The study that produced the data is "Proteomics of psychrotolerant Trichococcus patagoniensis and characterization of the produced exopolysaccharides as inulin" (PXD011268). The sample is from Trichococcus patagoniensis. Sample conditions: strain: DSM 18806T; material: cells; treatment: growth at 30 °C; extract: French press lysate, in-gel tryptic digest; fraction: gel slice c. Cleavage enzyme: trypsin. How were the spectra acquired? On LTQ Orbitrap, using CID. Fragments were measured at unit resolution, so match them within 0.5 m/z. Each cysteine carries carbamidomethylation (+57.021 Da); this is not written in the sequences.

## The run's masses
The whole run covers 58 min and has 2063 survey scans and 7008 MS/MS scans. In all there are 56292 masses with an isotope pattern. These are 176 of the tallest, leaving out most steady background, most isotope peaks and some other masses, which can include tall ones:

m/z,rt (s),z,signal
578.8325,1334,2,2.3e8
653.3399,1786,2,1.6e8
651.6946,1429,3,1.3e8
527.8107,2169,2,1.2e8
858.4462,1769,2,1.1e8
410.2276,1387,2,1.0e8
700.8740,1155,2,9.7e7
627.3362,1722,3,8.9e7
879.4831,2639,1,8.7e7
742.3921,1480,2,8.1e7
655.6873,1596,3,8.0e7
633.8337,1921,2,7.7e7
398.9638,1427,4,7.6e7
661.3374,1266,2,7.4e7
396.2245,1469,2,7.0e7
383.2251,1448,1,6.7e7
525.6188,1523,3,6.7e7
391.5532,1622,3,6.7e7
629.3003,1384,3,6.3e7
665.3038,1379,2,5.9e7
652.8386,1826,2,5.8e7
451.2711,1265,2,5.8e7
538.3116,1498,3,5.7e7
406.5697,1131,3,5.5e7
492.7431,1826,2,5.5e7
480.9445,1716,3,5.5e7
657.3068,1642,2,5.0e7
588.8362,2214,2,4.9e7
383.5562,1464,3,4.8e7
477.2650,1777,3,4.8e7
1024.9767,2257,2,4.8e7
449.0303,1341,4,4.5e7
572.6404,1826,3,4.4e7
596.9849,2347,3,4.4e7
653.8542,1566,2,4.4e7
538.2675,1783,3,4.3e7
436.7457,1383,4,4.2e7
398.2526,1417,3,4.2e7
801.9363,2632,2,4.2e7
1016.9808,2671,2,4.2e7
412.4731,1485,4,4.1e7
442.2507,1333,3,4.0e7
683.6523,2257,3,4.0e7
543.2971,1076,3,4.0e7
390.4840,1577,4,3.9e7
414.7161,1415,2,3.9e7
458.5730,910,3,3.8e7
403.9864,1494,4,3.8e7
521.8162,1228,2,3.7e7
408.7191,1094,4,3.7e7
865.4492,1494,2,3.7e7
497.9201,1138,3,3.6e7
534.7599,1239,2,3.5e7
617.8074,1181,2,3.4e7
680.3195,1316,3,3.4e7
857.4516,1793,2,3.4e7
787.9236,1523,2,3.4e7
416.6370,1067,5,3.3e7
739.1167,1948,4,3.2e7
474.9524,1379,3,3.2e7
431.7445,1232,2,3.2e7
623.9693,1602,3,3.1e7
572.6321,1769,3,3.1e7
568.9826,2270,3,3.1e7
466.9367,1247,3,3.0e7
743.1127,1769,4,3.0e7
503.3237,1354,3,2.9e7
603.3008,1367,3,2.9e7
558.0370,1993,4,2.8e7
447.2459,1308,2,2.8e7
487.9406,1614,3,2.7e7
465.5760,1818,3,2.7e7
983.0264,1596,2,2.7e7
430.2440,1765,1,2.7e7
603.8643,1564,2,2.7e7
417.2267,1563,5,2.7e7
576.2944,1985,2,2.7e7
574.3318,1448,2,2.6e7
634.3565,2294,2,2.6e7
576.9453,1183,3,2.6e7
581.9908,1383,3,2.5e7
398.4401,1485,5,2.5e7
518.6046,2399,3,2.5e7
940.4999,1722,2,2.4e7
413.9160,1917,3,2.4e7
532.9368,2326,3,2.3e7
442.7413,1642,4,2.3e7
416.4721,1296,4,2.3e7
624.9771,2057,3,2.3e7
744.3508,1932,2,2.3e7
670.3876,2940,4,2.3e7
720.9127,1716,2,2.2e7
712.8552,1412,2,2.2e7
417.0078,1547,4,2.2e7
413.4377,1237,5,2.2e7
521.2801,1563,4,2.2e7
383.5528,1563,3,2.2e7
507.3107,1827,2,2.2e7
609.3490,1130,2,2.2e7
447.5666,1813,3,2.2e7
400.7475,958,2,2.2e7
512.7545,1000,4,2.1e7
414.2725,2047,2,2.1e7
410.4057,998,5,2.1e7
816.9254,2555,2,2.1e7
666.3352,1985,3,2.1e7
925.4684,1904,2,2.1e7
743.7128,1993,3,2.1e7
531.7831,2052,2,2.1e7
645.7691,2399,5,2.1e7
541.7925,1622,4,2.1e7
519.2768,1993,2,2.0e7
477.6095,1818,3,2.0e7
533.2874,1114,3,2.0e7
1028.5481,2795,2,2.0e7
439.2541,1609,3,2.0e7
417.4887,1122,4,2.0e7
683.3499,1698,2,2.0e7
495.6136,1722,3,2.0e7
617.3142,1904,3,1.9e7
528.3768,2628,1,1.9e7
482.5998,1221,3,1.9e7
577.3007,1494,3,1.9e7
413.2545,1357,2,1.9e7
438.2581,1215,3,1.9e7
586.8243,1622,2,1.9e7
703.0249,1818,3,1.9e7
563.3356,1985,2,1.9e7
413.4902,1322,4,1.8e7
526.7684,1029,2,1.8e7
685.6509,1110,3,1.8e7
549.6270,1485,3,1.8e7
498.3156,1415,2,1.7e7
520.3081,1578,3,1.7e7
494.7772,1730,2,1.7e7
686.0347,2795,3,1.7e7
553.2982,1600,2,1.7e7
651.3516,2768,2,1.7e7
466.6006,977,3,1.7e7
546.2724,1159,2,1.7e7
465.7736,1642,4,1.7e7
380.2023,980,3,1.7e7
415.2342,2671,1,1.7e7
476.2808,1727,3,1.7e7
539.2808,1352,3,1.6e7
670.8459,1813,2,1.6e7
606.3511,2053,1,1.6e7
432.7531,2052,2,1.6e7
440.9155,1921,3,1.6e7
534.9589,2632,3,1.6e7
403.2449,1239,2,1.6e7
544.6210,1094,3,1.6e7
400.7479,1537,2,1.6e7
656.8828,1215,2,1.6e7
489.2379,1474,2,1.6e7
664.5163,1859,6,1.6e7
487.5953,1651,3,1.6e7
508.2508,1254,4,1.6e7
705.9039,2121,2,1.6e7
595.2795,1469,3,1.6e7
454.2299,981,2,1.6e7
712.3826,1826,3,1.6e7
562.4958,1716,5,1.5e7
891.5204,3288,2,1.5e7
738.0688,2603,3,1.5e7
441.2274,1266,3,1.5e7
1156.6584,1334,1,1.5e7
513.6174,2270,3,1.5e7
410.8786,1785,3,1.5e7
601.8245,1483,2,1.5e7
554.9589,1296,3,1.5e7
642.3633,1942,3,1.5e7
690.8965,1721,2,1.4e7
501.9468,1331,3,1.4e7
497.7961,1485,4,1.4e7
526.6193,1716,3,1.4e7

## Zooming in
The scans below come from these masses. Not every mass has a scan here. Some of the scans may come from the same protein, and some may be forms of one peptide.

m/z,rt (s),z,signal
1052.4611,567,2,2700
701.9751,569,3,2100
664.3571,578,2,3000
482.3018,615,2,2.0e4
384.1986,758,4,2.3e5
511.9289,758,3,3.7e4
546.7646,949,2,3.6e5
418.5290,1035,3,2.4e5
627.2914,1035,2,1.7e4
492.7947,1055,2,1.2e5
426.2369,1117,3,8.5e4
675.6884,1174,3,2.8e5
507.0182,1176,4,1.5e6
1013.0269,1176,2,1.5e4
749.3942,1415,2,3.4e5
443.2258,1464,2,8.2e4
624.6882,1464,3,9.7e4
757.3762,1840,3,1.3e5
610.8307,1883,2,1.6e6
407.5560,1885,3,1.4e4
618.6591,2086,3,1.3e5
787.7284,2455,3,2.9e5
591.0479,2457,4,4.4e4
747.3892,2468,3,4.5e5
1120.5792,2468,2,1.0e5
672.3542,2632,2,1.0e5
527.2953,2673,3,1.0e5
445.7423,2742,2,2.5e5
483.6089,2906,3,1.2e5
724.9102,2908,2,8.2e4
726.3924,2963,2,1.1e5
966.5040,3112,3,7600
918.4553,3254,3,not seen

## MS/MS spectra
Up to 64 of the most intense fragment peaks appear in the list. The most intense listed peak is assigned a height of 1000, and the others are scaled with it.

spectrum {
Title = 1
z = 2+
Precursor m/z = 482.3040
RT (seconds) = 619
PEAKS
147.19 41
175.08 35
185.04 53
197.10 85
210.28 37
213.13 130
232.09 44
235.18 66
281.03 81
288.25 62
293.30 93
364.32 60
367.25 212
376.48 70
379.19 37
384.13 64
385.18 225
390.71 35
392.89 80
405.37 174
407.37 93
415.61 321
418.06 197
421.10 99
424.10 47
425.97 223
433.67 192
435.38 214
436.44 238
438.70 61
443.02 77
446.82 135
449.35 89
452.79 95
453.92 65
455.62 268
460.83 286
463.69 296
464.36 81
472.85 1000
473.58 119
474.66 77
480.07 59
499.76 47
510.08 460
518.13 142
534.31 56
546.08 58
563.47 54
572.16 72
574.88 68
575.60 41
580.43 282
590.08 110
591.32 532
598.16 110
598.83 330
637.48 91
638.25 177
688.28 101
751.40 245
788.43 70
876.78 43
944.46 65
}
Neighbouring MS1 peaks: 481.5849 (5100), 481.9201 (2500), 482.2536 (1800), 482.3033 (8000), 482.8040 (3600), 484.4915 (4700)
Plausible peptides:
1. LVLKHPEK: 0.99
Protein: Thymidylate synthase (thyA, A0A2T5IKT4)
Peak labels:
mz,ion
147.19,y1+
185.04,a2+
213.13,b2+
425.97,y7++
472.85,p-H2O++
510.08,y4+
591.32,b5+
638.25,y5+
688.28,b6+
751.40,y6+

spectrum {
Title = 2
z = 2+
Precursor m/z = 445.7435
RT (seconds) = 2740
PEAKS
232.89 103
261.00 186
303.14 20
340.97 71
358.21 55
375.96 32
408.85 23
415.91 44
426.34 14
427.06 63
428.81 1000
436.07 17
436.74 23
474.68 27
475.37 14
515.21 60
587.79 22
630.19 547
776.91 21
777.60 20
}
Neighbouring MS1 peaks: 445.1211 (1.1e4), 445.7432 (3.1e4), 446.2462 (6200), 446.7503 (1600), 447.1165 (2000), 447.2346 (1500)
Plausible peptides:
1. LFDVLFH: 0.99
Protein: RpiR family transcriptional regulator (C8U37_11657, A0A2T5IFU3)
Peak labels:
mz,ion
232.89,a2+
261.00,b2+
303.14,y2+
358.21,b3-H2O+
375.96,b3+
415.91,y3+
436.74,p-H2O++
515.21,y4+
630.19,y5+

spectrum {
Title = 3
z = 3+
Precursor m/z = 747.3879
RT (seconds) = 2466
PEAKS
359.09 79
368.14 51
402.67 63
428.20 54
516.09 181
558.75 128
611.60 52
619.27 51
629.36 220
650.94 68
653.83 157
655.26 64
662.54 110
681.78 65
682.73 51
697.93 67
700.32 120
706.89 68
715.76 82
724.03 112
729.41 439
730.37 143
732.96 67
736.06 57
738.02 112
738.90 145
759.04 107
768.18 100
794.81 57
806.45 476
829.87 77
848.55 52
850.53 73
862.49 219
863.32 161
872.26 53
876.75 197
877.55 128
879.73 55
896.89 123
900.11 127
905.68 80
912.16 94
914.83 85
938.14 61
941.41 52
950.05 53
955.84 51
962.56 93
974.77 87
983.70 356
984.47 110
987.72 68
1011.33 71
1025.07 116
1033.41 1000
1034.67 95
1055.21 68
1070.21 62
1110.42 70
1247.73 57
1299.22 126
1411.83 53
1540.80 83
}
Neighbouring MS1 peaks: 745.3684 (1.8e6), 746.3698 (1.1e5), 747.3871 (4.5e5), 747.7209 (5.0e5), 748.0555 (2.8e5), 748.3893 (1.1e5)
Plausible peptides:
1. IDALQQVESAEDLQALNQVR: 0.99
Protein: Phenylalanine--tRNA ligase alpha subunit (pheS, A0A2T5IKL1)
Peak labels:
mz,ion
516.09,y4+
629.36,y5+
697.93,b13-H2O++
700.32,y6+
706.89,b13++
768.18,b7+
806.45,b15++
850.53,y15++
905.68,y16-H2O++ or y16-NH3++
914.83,y16++
941.41,y8+
974.77,b18-H2O++
983.70,b18++
1033.41,b19++
1540.80,b14+

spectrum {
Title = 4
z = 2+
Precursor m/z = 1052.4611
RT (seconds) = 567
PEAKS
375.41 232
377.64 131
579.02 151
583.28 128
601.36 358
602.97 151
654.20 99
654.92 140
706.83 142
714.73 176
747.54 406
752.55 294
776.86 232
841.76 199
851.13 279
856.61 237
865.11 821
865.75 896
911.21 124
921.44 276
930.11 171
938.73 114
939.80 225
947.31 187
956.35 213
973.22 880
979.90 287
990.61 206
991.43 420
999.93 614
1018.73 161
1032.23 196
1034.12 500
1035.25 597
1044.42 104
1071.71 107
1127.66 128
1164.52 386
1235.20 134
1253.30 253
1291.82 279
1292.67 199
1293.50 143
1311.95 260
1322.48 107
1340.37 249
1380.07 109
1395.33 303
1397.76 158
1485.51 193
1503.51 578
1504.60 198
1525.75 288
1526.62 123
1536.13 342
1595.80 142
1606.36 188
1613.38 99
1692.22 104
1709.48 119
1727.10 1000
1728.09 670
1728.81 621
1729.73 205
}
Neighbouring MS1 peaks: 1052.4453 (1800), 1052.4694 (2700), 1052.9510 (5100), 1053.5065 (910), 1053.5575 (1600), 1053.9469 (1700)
Plausible peptides:
1. SASEPEPNKPSESGQSDPSSS: 0.99
Protein: DNA repair protein RecO (recO, A0A2T5IKA9)
Peak labels:
mz,ion
579.02,y6+
583.28,b6-H2O+
601.36,b6+
752.55,y15++
851.13,y9+
865.75,y17++
930.11,y18++
956.35,b19++
973.22,y19++
999.93,b20++ or y20-H2O++
1164.52,y12+
1253.30,b12+
1322.48,b13-H2O+
1340.37,b13+
1485.51,y15-H2O+
1503.51,y15+
1504.60,y15+ 13C
1525.75,b15+
1526.62,b15+ 13C
1709.48,b17-H2O+

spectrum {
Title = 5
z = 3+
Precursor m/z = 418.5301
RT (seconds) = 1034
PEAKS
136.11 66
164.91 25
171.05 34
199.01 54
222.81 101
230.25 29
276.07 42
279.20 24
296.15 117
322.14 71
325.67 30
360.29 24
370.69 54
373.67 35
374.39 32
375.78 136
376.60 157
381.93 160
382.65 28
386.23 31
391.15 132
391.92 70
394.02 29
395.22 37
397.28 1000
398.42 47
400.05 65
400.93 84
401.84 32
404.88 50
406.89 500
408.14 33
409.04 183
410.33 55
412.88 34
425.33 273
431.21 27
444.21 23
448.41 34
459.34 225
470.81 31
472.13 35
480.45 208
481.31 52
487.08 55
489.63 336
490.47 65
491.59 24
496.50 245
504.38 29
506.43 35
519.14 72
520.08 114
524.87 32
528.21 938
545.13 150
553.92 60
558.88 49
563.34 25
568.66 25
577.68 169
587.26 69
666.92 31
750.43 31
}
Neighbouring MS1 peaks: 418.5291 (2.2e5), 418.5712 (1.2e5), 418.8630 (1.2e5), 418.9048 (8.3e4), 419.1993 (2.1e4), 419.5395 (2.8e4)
Plausible peptides:
1. M[+15.9949]QEVYQHFR: 0.99
Protein: RNA-binding protein YlmH (C8U37_101125, A0A2T5IR63)
Peak labels:
mz,ion
136.11,imm. Y
276.07,b2+
322.14,y2+
375.78,y5++
425.33,y6++
459.34,y3+
489.63,y7++
587.26,y4+
750.43,y5+

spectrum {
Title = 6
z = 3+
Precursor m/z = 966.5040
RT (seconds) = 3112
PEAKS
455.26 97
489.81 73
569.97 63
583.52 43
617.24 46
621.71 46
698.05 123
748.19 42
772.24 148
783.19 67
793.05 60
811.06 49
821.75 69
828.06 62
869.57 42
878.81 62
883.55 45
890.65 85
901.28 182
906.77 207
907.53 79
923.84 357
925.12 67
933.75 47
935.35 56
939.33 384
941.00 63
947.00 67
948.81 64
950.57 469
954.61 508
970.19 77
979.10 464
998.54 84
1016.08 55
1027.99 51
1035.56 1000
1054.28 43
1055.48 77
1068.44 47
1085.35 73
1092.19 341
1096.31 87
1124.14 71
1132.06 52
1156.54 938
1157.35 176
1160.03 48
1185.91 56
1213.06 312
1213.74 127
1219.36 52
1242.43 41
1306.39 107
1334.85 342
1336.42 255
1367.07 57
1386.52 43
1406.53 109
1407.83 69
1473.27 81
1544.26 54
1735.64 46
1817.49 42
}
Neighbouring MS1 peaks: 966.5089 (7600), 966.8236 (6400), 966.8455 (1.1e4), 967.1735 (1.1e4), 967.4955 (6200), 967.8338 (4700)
Plausible peptides:
1. QTGWIEILGSGIVHPNVLEM[+15.9949]SGIDSTK: 0.99
Protein: Phenylalanine--tRNA ligase alpha subunit (pheS, A0A2T5IKL1)
Peak labels:
mz,ion
455.26,b4-H2O+
698.05,b6-NH3+
772.24,y14++
821.75,y15++
901.28,b17++
906.77,y17++
923.84,y26+++
950.57,y18++
979.10,y19++
998.54,b9+
1035.56,y20++
1068.44,b10-NH3+
1085.35,b10+
1092.19,y21++
1096.31,y10+
1156.54,y22++
1213.06,y23++
1306.39,y24++
1334.85,y25++
1367.07,b26-H2O++
1406.53,y13+

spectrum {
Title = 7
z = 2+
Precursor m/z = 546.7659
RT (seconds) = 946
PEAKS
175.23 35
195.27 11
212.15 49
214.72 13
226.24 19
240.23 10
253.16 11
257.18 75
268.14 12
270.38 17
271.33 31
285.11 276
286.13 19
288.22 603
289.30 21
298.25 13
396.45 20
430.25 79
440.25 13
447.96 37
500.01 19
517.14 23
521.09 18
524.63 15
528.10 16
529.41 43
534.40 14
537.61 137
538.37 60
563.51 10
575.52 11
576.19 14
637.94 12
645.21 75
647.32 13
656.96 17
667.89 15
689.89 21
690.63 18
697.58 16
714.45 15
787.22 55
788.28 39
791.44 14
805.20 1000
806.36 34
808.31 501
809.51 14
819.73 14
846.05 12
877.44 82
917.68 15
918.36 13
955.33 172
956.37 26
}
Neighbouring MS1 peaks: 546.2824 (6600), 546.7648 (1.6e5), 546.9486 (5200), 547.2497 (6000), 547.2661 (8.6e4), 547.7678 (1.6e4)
Plausible peptides:
1. HFYQNDIR: 0.99
Protein: Phenylalanine--tRNA ligase alpha subunit (pheS, A0A2T5IKL1)
Peak labels:
mz,ion
175.23,y1+
257.18,a2+
285.11,b2+
288.22,y2+
430.25,b3-H2O+
447.96,b3+
517.14,y4+
537.61,p-H2O++
645.21,y5+
787.22,b6-H2O+
805.20,b6+
806.36,b6+ 13C
808.31,y6+
809.51,y6+ 13C
955.33,y7+
956.37,y7+ 13C

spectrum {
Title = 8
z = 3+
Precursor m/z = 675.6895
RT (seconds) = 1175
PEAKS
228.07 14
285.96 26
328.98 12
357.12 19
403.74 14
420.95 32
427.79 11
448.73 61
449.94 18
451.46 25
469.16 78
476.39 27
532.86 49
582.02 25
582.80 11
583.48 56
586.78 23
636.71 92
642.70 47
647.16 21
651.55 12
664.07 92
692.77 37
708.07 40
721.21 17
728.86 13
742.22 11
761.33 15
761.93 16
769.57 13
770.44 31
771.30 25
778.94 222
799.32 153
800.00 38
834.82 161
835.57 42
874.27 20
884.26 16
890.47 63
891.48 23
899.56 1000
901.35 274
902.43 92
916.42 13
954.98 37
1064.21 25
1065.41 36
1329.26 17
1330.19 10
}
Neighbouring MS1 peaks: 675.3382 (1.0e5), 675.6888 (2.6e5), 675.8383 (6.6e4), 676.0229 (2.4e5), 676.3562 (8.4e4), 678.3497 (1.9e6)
Plausible peptides:
1. VQEAGGVLVGGHSIHDPQPK: 0.99
Protein: Selenide, water dikinase (selD, A0A2T5IB92)
Peak labels:
mz,ion
469.16,y4+
586.78,y11++
636.71,y12++
642.70,y19+++
692.77,y13++
778.94,b16++
799.32,y16++
834.82,y17++
890.47,y18-H2O++
899.56,y18++

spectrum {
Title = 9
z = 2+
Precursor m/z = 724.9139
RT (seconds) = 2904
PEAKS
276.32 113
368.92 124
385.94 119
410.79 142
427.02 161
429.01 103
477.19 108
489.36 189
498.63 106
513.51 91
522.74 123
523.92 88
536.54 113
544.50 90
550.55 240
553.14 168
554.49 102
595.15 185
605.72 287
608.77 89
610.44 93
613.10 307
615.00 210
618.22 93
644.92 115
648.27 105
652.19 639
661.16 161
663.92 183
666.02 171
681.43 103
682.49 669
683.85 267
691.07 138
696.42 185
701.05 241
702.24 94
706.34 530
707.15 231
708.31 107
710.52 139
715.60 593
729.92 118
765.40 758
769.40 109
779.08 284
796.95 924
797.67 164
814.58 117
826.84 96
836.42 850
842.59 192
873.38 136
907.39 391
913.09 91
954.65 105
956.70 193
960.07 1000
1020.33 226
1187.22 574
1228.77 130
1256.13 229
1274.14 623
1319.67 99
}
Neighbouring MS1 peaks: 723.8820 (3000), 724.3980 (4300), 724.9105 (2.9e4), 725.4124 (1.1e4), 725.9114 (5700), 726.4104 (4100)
Plausible peptides:
1. LDTVIAAIYNISR: 0.99
Protein: RNA-binding protein YlmH (C8U37_101125, A0A2T5IR63)
Peak labels:
mz,ion
429.01,b4+
489.36,y4+
595.15,b6-H2O+
613.10,b6+
652.19,y5+
715.60,p-H2O++
765.40,y6+
836.42,y7+
907.39,y8+
1020.33,y9+

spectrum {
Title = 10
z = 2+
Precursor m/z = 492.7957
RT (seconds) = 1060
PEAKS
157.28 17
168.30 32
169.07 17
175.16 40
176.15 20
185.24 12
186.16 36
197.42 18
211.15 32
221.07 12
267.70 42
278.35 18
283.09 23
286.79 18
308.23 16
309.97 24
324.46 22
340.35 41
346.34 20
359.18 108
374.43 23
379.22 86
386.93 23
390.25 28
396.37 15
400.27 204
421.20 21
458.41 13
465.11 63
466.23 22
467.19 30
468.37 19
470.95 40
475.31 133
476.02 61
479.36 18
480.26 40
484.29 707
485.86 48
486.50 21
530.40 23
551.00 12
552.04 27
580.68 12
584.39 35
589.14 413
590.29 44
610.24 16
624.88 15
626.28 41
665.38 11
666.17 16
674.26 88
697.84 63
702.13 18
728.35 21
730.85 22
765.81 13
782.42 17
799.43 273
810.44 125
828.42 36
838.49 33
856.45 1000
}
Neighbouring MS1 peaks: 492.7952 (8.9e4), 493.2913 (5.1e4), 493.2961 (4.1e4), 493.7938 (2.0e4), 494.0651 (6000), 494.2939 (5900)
Plausible peptides:
1. KGPITEALR: 0.99
Protein: Phenylalanine--tRNA ligase alpha subunit (pheS, A0A2T5IKL1)
Peak labels:
mz,ion
175.16,y1+
186.16,b2+
283.09,b3+
359.18,y3+
379.22,b4-NH3+
400.27,y7++
480.26,b5-NH3+
589.14,y5+
590.29,y5+ 13C
626.28,b6+
799.43,y7+
810.44,b8+
838.49,y8-H2O+
856.45,y8+

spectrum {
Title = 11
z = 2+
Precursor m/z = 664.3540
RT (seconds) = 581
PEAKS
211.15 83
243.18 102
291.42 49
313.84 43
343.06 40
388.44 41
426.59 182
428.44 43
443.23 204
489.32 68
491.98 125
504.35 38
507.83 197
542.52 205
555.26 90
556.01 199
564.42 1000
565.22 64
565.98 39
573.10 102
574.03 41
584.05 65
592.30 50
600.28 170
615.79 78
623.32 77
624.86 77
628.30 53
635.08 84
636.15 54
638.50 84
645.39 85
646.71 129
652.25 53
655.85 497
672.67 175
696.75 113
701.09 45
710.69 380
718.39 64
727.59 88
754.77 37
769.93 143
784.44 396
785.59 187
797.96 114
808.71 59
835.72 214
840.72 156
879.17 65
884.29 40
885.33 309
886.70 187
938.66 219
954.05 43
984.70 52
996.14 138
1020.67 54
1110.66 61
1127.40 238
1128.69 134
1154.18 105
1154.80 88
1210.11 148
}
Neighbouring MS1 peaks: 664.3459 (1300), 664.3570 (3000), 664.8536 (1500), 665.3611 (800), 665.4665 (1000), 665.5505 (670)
Plausible peptides:
1. TVLETGATKHDR: 0.99
Protein: Thymidylate synthase (thyA, A0A2T5IKT4)
Peak labels:
mz,ion
443.23,b4+
507.83,y9++
555.26,y4+
564.42,y10++
784.44,y7+
785.59,y7+ 13C
884.29,b9-NH3+
885.33,y8+
1020.67,b10-H2O+
1127.40,y10+

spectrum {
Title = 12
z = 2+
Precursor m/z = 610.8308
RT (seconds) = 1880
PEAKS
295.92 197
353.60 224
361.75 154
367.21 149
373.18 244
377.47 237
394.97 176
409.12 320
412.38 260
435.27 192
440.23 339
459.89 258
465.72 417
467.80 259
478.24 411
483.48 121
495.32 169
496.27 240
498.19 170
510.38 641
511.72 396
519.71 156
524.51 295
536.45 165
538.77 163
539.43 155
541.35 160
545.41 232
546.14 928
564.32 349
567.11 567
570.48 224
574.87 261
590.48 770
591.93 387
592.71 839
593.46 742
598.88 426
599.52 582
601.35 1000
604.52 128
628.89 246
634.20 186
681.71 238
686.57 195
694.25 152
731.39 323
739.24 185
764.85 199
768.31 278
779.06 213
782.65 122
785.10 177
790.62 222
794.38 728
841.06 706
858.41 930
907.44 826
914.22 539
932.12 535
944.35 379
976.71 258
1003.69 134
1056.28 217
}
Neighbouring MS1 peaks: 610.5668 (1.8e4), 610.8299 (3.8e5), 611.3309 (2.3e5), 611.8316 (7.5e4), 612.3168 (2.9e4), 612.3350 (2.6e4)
Plausible peptides:
1. EAILTDAAFAAK: 0.98
Protein: Thymidylate synthase (thyA, A0A2T5IKT4)
Peak labels:
mz,ion
409.12,b4-H2O+
794.38,y8+
907.44,y9+

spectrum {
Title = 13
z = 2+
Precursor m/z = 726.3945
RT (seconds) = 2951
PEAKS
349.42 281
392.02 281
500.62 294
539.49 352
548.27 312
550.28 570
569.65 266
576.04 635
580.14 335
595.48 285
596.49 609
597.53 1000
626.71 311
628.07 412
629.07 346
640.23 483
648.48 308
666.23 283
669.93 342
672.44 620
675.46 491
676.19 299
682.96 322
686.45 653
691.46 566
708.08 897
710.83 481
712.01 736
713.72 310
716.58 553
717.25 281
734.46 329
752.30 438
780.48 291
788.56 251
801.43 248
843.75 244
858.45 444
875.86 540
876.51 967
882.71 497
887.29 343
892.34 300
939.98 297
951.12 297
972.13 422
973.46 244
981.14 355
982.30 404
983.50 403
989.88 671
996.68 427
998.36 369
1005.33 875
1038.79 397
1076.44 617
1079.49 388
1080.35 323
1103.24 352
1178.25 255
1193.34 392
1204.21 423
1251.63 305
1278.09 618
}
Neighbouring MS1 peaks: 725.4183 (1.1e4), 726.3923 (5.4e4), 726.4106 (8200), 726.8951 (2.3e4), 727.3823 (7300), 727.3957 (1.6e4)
Plausible peptides:
1. FDLAEGFPILTTK: 0.99
Protein: Thymidylate synthase (thyA, A0A2T5IKT4)
Peak labels:
mz,ion
576.04,b5+
595.48,y11++
672.44,y6+
717.25,p-H2O++
801.43,y7-H2O+
876.51,y8+
1005.33,y9+
1076.44,y10+

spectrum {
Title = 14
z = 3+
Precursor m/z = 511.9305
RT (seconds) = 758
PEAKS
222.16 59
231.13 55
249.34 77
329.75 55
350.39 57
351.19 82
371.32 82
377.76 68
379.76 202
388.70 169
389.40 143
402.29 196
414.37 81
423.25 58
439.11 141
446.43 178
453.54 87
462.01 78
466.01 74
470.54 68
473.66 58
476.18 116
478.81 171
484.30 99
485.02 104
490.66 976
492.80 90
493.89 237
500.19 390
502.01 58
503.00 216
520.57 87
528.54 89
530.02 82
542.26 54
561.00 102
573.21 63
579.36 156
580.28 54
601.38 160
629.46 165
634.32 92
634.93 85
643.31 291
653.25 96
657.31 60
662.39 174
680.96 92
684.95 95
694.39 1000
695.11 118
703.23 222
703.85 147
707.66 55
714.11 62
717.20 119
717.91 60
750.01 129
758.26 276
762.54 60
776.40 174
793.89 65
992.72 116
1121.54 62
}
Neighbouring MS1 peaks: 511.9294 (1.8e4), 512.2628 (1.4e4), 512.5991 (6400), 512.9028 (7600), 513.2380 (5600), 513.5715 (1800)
Plausible peptides:
1. TM[+15.9949]EKHDFSKGPLK: 0.99
Protein: Phenylalanine--tRNA ligase alpha subunit (pheS, A0A2T5IKL1)
Peak labels:
mz,ion
231.13,b2-H2O+
249.34,b2+
379.76,b6++ or y7-H2O++
388.70,y7++
414.37,y4+
446.43,y8++
453.54,b7++
542.26,y5+
561.00,b9++
629.46,y6+
643.31,b5+
694.39,b12++
717.20,y12++
758.26,b6+
776.40,y7+

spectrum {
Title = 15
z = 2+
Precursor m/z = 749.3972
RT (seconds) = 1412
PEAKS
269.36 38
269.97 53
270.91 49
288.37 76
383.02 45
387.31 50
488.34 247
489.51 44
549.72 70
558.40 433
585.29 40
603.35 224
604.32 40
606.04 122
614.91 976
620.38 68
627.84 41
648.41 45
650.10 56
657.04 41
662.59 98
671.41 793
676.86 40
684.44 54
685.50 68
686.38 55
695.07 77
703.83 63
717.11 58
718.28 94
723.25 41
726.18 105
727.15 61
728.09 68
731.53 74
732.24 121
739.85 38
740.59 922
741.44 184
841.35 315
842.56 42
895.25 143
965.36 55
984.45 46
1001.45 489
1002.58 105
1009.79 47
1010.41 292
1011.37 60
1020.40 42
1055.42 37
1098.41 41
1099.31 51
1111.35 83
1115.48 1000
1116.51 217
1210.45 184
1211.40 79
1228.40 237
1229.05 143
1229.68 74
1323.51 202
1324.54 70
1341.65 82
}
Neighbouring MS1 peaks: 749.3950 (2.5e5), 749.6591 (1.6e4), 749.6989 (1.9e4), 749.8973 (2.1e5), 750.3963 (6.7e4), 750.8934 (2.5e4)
Plausible peptides:
1. GVIINCTHDTVLR: 0.99
Protein: Acetylornithine aminotransferase (argD, A0A2T5IIL7)
Peak labels:
mz,ion
383.02,b4+
387.31,y3+
488.34,y4+
489.51,y4+ 13C
558.40,y9++
585.29,y5-H2O+
603.35,y5+
604.32,y5+ 13C
606.04,b11++ or y10-H2O++
614.91,y10++
662.59,y11-H2O++ or b12++
671.41,y11++
723.25,y6-NH3+
740.59,p-H2O++
841.35,y7+
895.25,b8+
984.45,y8-NH3+
1001.45,y8+
1002.58,y8+ 13C
1010.41,b9+
1011.37,b9+ 13C
1098.41,y9-NH3+
1111.35,b10+
1115.48,y9+
1116.51,y9+ 13C
1210.45,b11+
1211.40,b11+ 13C
1228.40,y10+
1323.51,b12+
1341.65,y11+

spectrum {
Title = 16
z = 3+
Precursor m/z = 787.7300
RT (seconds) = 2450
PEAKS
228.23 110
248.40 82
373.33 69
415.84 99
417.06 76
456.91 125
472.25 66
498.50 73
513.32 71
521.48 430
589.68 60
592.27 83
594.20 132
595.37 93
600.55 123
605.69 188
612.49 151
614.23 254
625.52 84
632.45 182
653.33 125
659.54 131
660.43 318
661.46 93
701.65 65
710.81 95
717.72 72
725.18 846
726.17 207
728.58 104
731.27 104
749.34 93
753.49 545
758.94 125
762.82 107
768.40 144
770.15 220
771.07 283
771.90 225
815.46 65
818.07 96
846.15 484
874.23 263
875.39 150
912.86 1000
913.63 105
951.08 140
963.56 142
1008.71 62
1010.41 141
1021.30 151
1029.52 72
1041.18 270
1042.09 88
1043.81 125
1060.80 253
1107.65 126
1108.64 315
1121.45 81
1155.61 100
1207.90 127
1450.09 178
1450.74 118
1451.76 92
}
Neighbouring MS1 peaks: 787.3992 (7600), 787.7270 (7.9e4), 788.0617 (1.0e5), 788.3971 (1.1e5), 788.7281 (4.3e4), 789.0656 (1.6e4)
Plausible peptides:
1. LVHCSNFYWIEPQVQLAEK: 0.90
Protein: Acetylornithine aminotransferase (argD, A0A2T5IIL7)
Peak labels:
mz,ion
456.91,y8++
521.48,y9++
660.43,b10++
725.18,b11++
815.46,y7+
874.23,y14-H2O++
912.86,y8+
1043.81,b17++

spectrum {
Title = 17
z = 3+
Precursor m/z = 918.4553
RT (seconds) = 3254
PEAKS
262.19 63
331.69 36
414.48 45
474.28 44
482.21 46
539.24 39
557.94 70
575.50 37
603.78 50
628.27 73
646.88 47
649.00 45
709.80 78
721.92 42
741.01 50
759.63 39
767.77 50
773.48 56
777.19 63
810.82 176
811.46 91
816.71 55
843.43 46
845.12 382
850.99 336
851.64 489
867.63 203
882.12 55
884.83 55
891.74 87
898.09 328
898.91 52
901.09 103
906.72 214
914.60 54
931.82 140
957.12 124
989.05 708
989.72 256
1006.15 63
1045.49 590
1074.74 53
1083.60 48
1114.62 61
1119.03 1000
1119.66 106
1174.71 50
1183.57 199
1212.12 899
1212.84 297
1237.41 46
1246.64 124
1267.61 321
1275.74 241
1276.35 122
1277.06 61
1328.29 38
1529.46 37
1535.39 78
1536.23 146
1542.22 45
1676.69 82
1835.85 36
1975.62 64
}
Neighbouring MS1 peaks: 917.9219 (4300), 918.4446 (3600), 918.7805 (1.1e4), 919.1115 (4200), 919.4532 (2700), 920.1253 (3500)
Plausible peptides:
1. TTQGEFIDQISDVIEM[+15.9949]IKTNPDSR: 0.99
Protein: Thymidylate synthase (thyA, A0A2T5IKT4)
Peak labels:
mz,ion
262.19,y2+
474.28,y4+
539.24,y9++
603.78,y10++
709.80,y12++
767.77,y13++
777.19,b7+
810.82,y14++
850.99,y22+++
867.63,y15++
884.83,y23+++
931.82,y16++
989.05,y17++
1045.49,y18++
1074.74,b19-H2O++
1083.60,b19++
1119.03,y19++
1174.71,y20-H2O++
1183.57,y20++
1212.12,y21++
1246.64,b22++
1267.61,y22-NH3++ or y22-H2O++
1276.35,y22++
1676.69,b15+

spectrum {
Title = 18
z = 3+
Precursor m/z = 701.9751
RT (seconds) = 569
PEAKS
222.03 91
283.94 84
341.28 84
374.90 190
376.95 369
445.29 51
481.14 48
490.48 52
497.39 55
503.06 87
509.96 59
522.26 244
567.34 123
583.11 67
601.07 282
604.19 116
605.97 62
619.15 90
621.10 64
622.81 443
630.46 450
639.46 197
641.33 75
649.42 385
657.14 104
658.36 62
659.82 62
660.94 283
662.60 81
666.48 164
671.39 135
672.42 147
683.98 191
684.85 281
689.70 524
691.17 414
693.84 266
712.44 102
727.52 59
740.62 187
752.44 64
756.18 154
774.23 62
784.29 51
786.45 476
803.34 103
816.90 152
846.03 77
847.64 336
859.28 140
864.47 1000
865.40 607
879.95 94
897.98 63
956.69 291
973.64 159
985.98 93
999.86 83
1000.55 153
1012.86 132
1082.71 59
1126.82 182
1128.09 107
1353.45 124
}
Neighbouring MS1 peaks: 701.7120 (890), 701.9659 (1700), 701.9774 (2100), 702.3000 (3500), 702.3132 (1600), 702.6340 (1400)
The same neutral mass as scan 4, at another charge and at about the same time. The peaks in common include scan 4's b6+, b19++, y15++ and y19++.
Plausible peptides:
1. SASEPEPNKPSESGQSDPSSS: 0.90
Protein: DNA repair protein RecO (recO, A0A2T5IKA9)
Peak labels:
mz,ion
374.90,b4+
376.95,y4+
583.11,b6-H2O+
601.07,b6+
752.44,y15++
784.29,a8+
816.90,y16++
864.47,b17++
956.69,b19++
973.64,y19++
999.86,b20++ or y20-H2O++

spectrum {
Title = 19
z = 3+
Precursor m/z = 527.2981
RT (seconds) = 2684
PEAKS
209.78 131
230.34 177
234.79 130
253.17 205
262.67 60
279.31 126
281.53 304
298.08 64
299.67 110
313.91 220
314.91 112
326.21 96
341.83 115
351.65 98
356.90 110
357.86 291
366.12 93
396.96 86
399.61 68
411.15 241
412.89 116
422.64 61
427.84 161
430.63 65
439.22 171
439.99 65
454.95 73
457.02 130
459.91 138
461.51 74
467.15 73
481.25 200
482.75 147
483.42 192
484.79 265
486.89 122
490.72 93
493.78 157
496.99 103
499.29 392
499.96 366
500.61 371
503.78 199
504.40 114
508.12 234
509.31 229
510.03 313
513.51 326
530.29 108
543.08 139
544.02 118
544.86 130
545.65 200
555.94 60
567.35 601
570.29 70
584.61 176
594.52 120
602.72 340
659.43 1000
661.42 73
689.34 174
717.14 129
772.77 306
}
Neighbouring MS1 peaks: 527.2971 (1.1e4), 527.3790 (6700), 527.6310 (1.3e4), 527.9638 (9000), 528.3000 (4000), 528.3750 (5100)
Plausible peptides: none found

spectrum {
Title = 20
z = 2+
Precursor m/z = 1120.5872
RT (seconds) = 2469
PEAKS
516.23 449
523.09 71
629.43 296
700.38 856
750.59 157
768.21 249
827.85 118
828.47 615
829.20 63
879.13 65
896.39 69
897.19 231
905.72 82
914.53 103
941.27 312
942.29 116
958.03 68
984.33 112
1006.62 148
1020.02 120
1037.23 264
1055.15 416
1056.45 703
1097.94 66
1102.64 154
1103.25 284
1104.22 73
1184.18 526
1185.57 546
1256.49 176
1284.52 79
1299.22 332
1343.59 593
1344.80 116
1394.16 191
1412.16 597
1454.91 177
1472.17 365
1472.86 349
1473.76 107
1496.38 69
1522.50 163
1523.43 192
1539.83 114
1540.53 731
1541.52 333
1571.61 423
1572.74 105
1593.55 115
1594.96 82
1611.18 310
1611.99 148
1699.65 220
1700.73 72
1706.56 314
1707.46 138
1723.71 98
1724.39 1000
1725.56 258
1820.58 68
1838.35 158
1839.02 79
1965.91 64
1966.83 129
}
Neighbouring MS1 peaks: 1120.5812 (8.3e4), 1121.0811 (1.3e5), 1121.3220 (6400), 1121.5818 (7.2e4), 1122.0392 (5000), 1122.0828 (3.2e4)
Same neutral mass as scan 3, in a different charge state and at about the same time. Recurring here: scan 3's b7+, b14+, y4+, y5+, y6+, y8+ and y16++.
Plausible peptides:
1. IDALQQVESAEDLQALNQVR: 0.99
Protein: Phenylalanine--tRNA ligase alpha subunit (pheS, A0A2T5IKL1)
Peak labels:
mz,ion
516.23,y4+
523.09,b5-H2O+
629.43,y5+
700.38,y6+
768.21,b7+
828.47,y7+
879.13,b8-H2O+
897.19,b8+
914.53,y16++
941.27,y8+
942.29,y8+ 13C
984.33,b9+
1006.62,y18++
1037.23,b10-H2O+
1055.15,b10+ or y19-H2O++
1056.45,y9+
1184.18,b11+
1185.57,y10+
1256.49,y11+
1299.22,b12+
1343.59,y12+
1472.86,y13+
1473.76,y13+ 13C
1522.50,b14-H2O+
1523.43,b14-NH3+
1540.53,b14+
1541.52,b14+ 13C
1571.61,y14+
1572.74,y14+ 13C
1593.55,b15-H2O+
1699.65,y15+
1700.73,y15+ 13C
1820.58,b17-H2O+
1839.02,b17+
1966.83,b18+

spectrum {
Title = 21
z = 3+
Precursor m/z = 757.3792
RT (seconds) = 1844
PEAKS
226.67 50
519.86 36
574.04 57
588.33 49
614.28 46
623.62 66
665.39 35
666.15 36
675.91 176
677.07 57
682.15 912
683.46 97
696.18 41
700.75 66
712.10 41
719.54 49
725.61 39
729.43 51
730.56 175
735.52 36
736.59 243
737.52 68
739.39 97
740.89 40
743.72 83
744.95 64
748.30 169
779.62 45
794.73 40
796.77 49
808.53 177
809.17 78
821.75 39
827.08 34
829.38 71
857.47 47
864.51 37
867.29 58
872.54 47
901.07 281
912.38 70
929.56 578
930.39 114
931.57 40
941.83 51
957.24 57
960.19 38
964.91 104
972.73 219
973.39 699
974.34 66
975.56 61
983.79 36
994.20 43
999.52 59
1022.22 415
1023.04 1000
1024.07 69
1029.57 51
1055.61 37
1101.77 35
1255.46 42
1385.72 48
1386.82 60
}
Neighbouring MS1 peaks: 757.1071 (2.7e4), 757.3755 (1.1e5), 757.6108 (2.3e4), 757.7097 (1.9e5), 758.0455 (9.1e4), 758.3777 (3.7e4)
Plausible peptides:
1. LIVSGGQGVDEPFSEAYAM[+15.9949]KR: 0.99
Protein: Vancomycin permeability regulator SanA (C8U37_1167, A0A2T5IFQ4)
Peak labels:
mz,ion
682.15,y19+++
730.56,y12++
808.53,y14++
872.54,y15++
901.07,y16++
929.56,y17++
973.39,y18++
1022.22,y19++
1055.61,b11+
1386.82,b14+

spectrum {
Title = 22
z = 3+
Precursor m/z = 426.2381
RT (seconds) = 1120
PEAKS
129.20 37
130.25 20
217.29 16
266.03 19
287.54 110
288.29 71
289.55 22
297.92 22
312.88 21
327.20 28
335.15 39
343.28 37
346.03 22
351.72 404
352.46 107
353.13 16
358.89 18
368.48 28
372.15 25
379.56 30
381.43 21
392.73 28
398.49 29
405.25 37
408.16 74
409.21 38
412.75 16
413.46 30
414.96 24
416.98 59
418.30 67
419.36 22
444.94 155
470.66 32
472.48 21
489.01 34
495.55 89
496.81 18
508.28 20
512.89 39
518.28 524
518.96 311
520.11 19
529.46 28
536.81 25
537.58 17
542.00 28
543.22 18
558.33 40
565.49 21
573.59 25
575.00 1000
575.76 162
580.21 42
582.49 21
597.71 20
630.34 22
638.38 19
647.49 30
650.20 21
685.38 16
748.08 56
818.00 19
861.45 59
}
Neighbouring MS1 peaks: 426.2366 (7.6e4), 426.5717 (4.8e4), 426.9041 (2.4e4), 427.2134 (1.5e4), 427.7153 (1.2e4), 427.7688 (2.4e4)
Plausible peptides:
1. KLFGEEREIR: 0.98
Protein: Phenylalanine--tRNA ligase alpha subunit (pheS, A0A2T5IKL1)
Peak labels:
mz,ion
287.54,b7+++ or y4++
351.72,y5++
352.46,b6++
372.15,b3-NH3+
444.94,y7++
495.55,b8++
518.28,y8++
575.00,y9++

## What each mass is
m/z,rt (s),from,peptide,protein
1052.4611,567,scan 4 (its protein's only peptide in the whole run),SASEPEPNKPSESGQSDPSSS,recO (rests on one peptide)
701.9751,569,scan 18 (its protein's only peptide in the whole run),SASEPEPNKPSESGQSDPSSS,recO (rests on one peptide)
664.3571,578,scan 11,TVLETGATKHDR,thyA
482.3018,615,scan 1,LVLKHPEK,thyA
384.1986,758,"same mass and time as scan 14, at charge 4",TM[+15.9949]EKHDFSKGPLK,pheS
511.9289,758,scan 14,TM[+15.9949]EKHDFSKGPLK,pheS
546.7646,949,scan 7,HFYQNDIR,pheS
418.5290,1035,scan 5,M[+15.9949]QEVYQHFR,RNA-binding protein YlmH (A0A2T5IR63)
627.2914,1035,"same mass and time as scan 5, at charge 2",M[+15.9949]QEVYQHFR,RNA-binding protein YlmH (A0A2T5IR63)
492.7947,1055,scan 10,KGPITEALR,pheS
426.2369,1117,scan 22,KLFGEEREIR,pheS
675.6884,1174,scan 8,VQEAGGVLVGGHSIHDPQPK,selD
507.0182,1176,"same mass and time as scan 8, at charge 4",VQEAGGVLVGGHSIHDPQPK,selD
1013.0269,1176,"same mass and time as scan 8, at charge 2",VQEAGGVLVGGHSIHDPQPK,selD
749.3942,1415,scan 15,GVIINCTHDTVLR,argD
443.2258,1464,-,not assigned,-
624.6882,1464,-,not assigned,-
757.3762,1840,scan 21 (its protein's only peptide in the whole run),LIVSGGQGVDEPFSEAYAM[+15.9949]KR,Vancomycin permeability regulator SanA (A0A2T5IFQ4) (rests on one peptide)
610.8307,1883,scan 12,EAILTDAAFAAK,thyA
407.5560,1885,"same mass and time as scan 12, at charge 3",EAILTDAAFAAK,thyA
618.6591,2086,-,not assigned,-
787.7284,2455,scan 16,LVHCSNFYWIEPQVQLAEK,argD
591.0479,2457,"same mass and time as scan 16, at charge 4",LVHCSNFYWIEPQVQLAEK,argD
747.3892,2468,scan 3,IDALQQVESAEDLQALNQVR,pheS
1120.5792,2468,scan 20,IDALQQVESAEDLQALNQVR,pheS
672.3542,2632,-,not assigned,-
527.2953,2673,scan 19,not assigned,-
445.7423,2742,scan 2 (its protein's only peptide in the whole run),LFDVLFH,RpiR family transcriptional regulator (A0A2T5IFU3) (rests on one peptide)
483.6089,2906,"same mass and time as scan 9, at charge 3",LDTVIAAIYNISR,RNA-binding protein YlmH (A0A2T5IR63)
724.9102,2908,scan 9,LDTVIAAIYNISR,RNA-binding protein YlmH (A0A2T5IR63)
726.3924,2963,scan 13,FDLAEGFPILTTK,thyA
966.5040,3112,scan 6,QTGWIEILGSGIVHPNVLEM[+15.9949]SGIDSTK,pheS
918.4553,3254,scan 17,TTQGEFIDQISDVIEM[+15.9949]IKTNPDSR,thyA

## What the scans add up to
- Scans 1, 11, 12, 13 and 17: 5 peptides of Thymidylate synthase (thyA, A0A2T5IKT4). These scans cover residues 11-22, 37-49, 126-137, 154-177 and 281-288 of its 315 residues.
- Scans 3, 6, 7, 10, 14, 20 and 22: 6 peptides of Phenylalanine--tRNA ligase alpha subunit (pheS, A0A2T5IKL1). These scans cover residues 12-31, 38-46, 180-192, 240-249, 281-307 and 332-339 of its 348 residues.
- Scans 5 and 9: 2 peptides of RNA-binding protein YlmH (C8U37_101125, A0A2T5IR63). These scans cover residues 1-9 and 184-196 of its 259 residues.
- Scans 15 and 16: 2 peptides of Acetylornithine aminotransferase (argD, A0A2T5IIL7). These scans cover residues 71-89 and 358-370 of its 398 residues.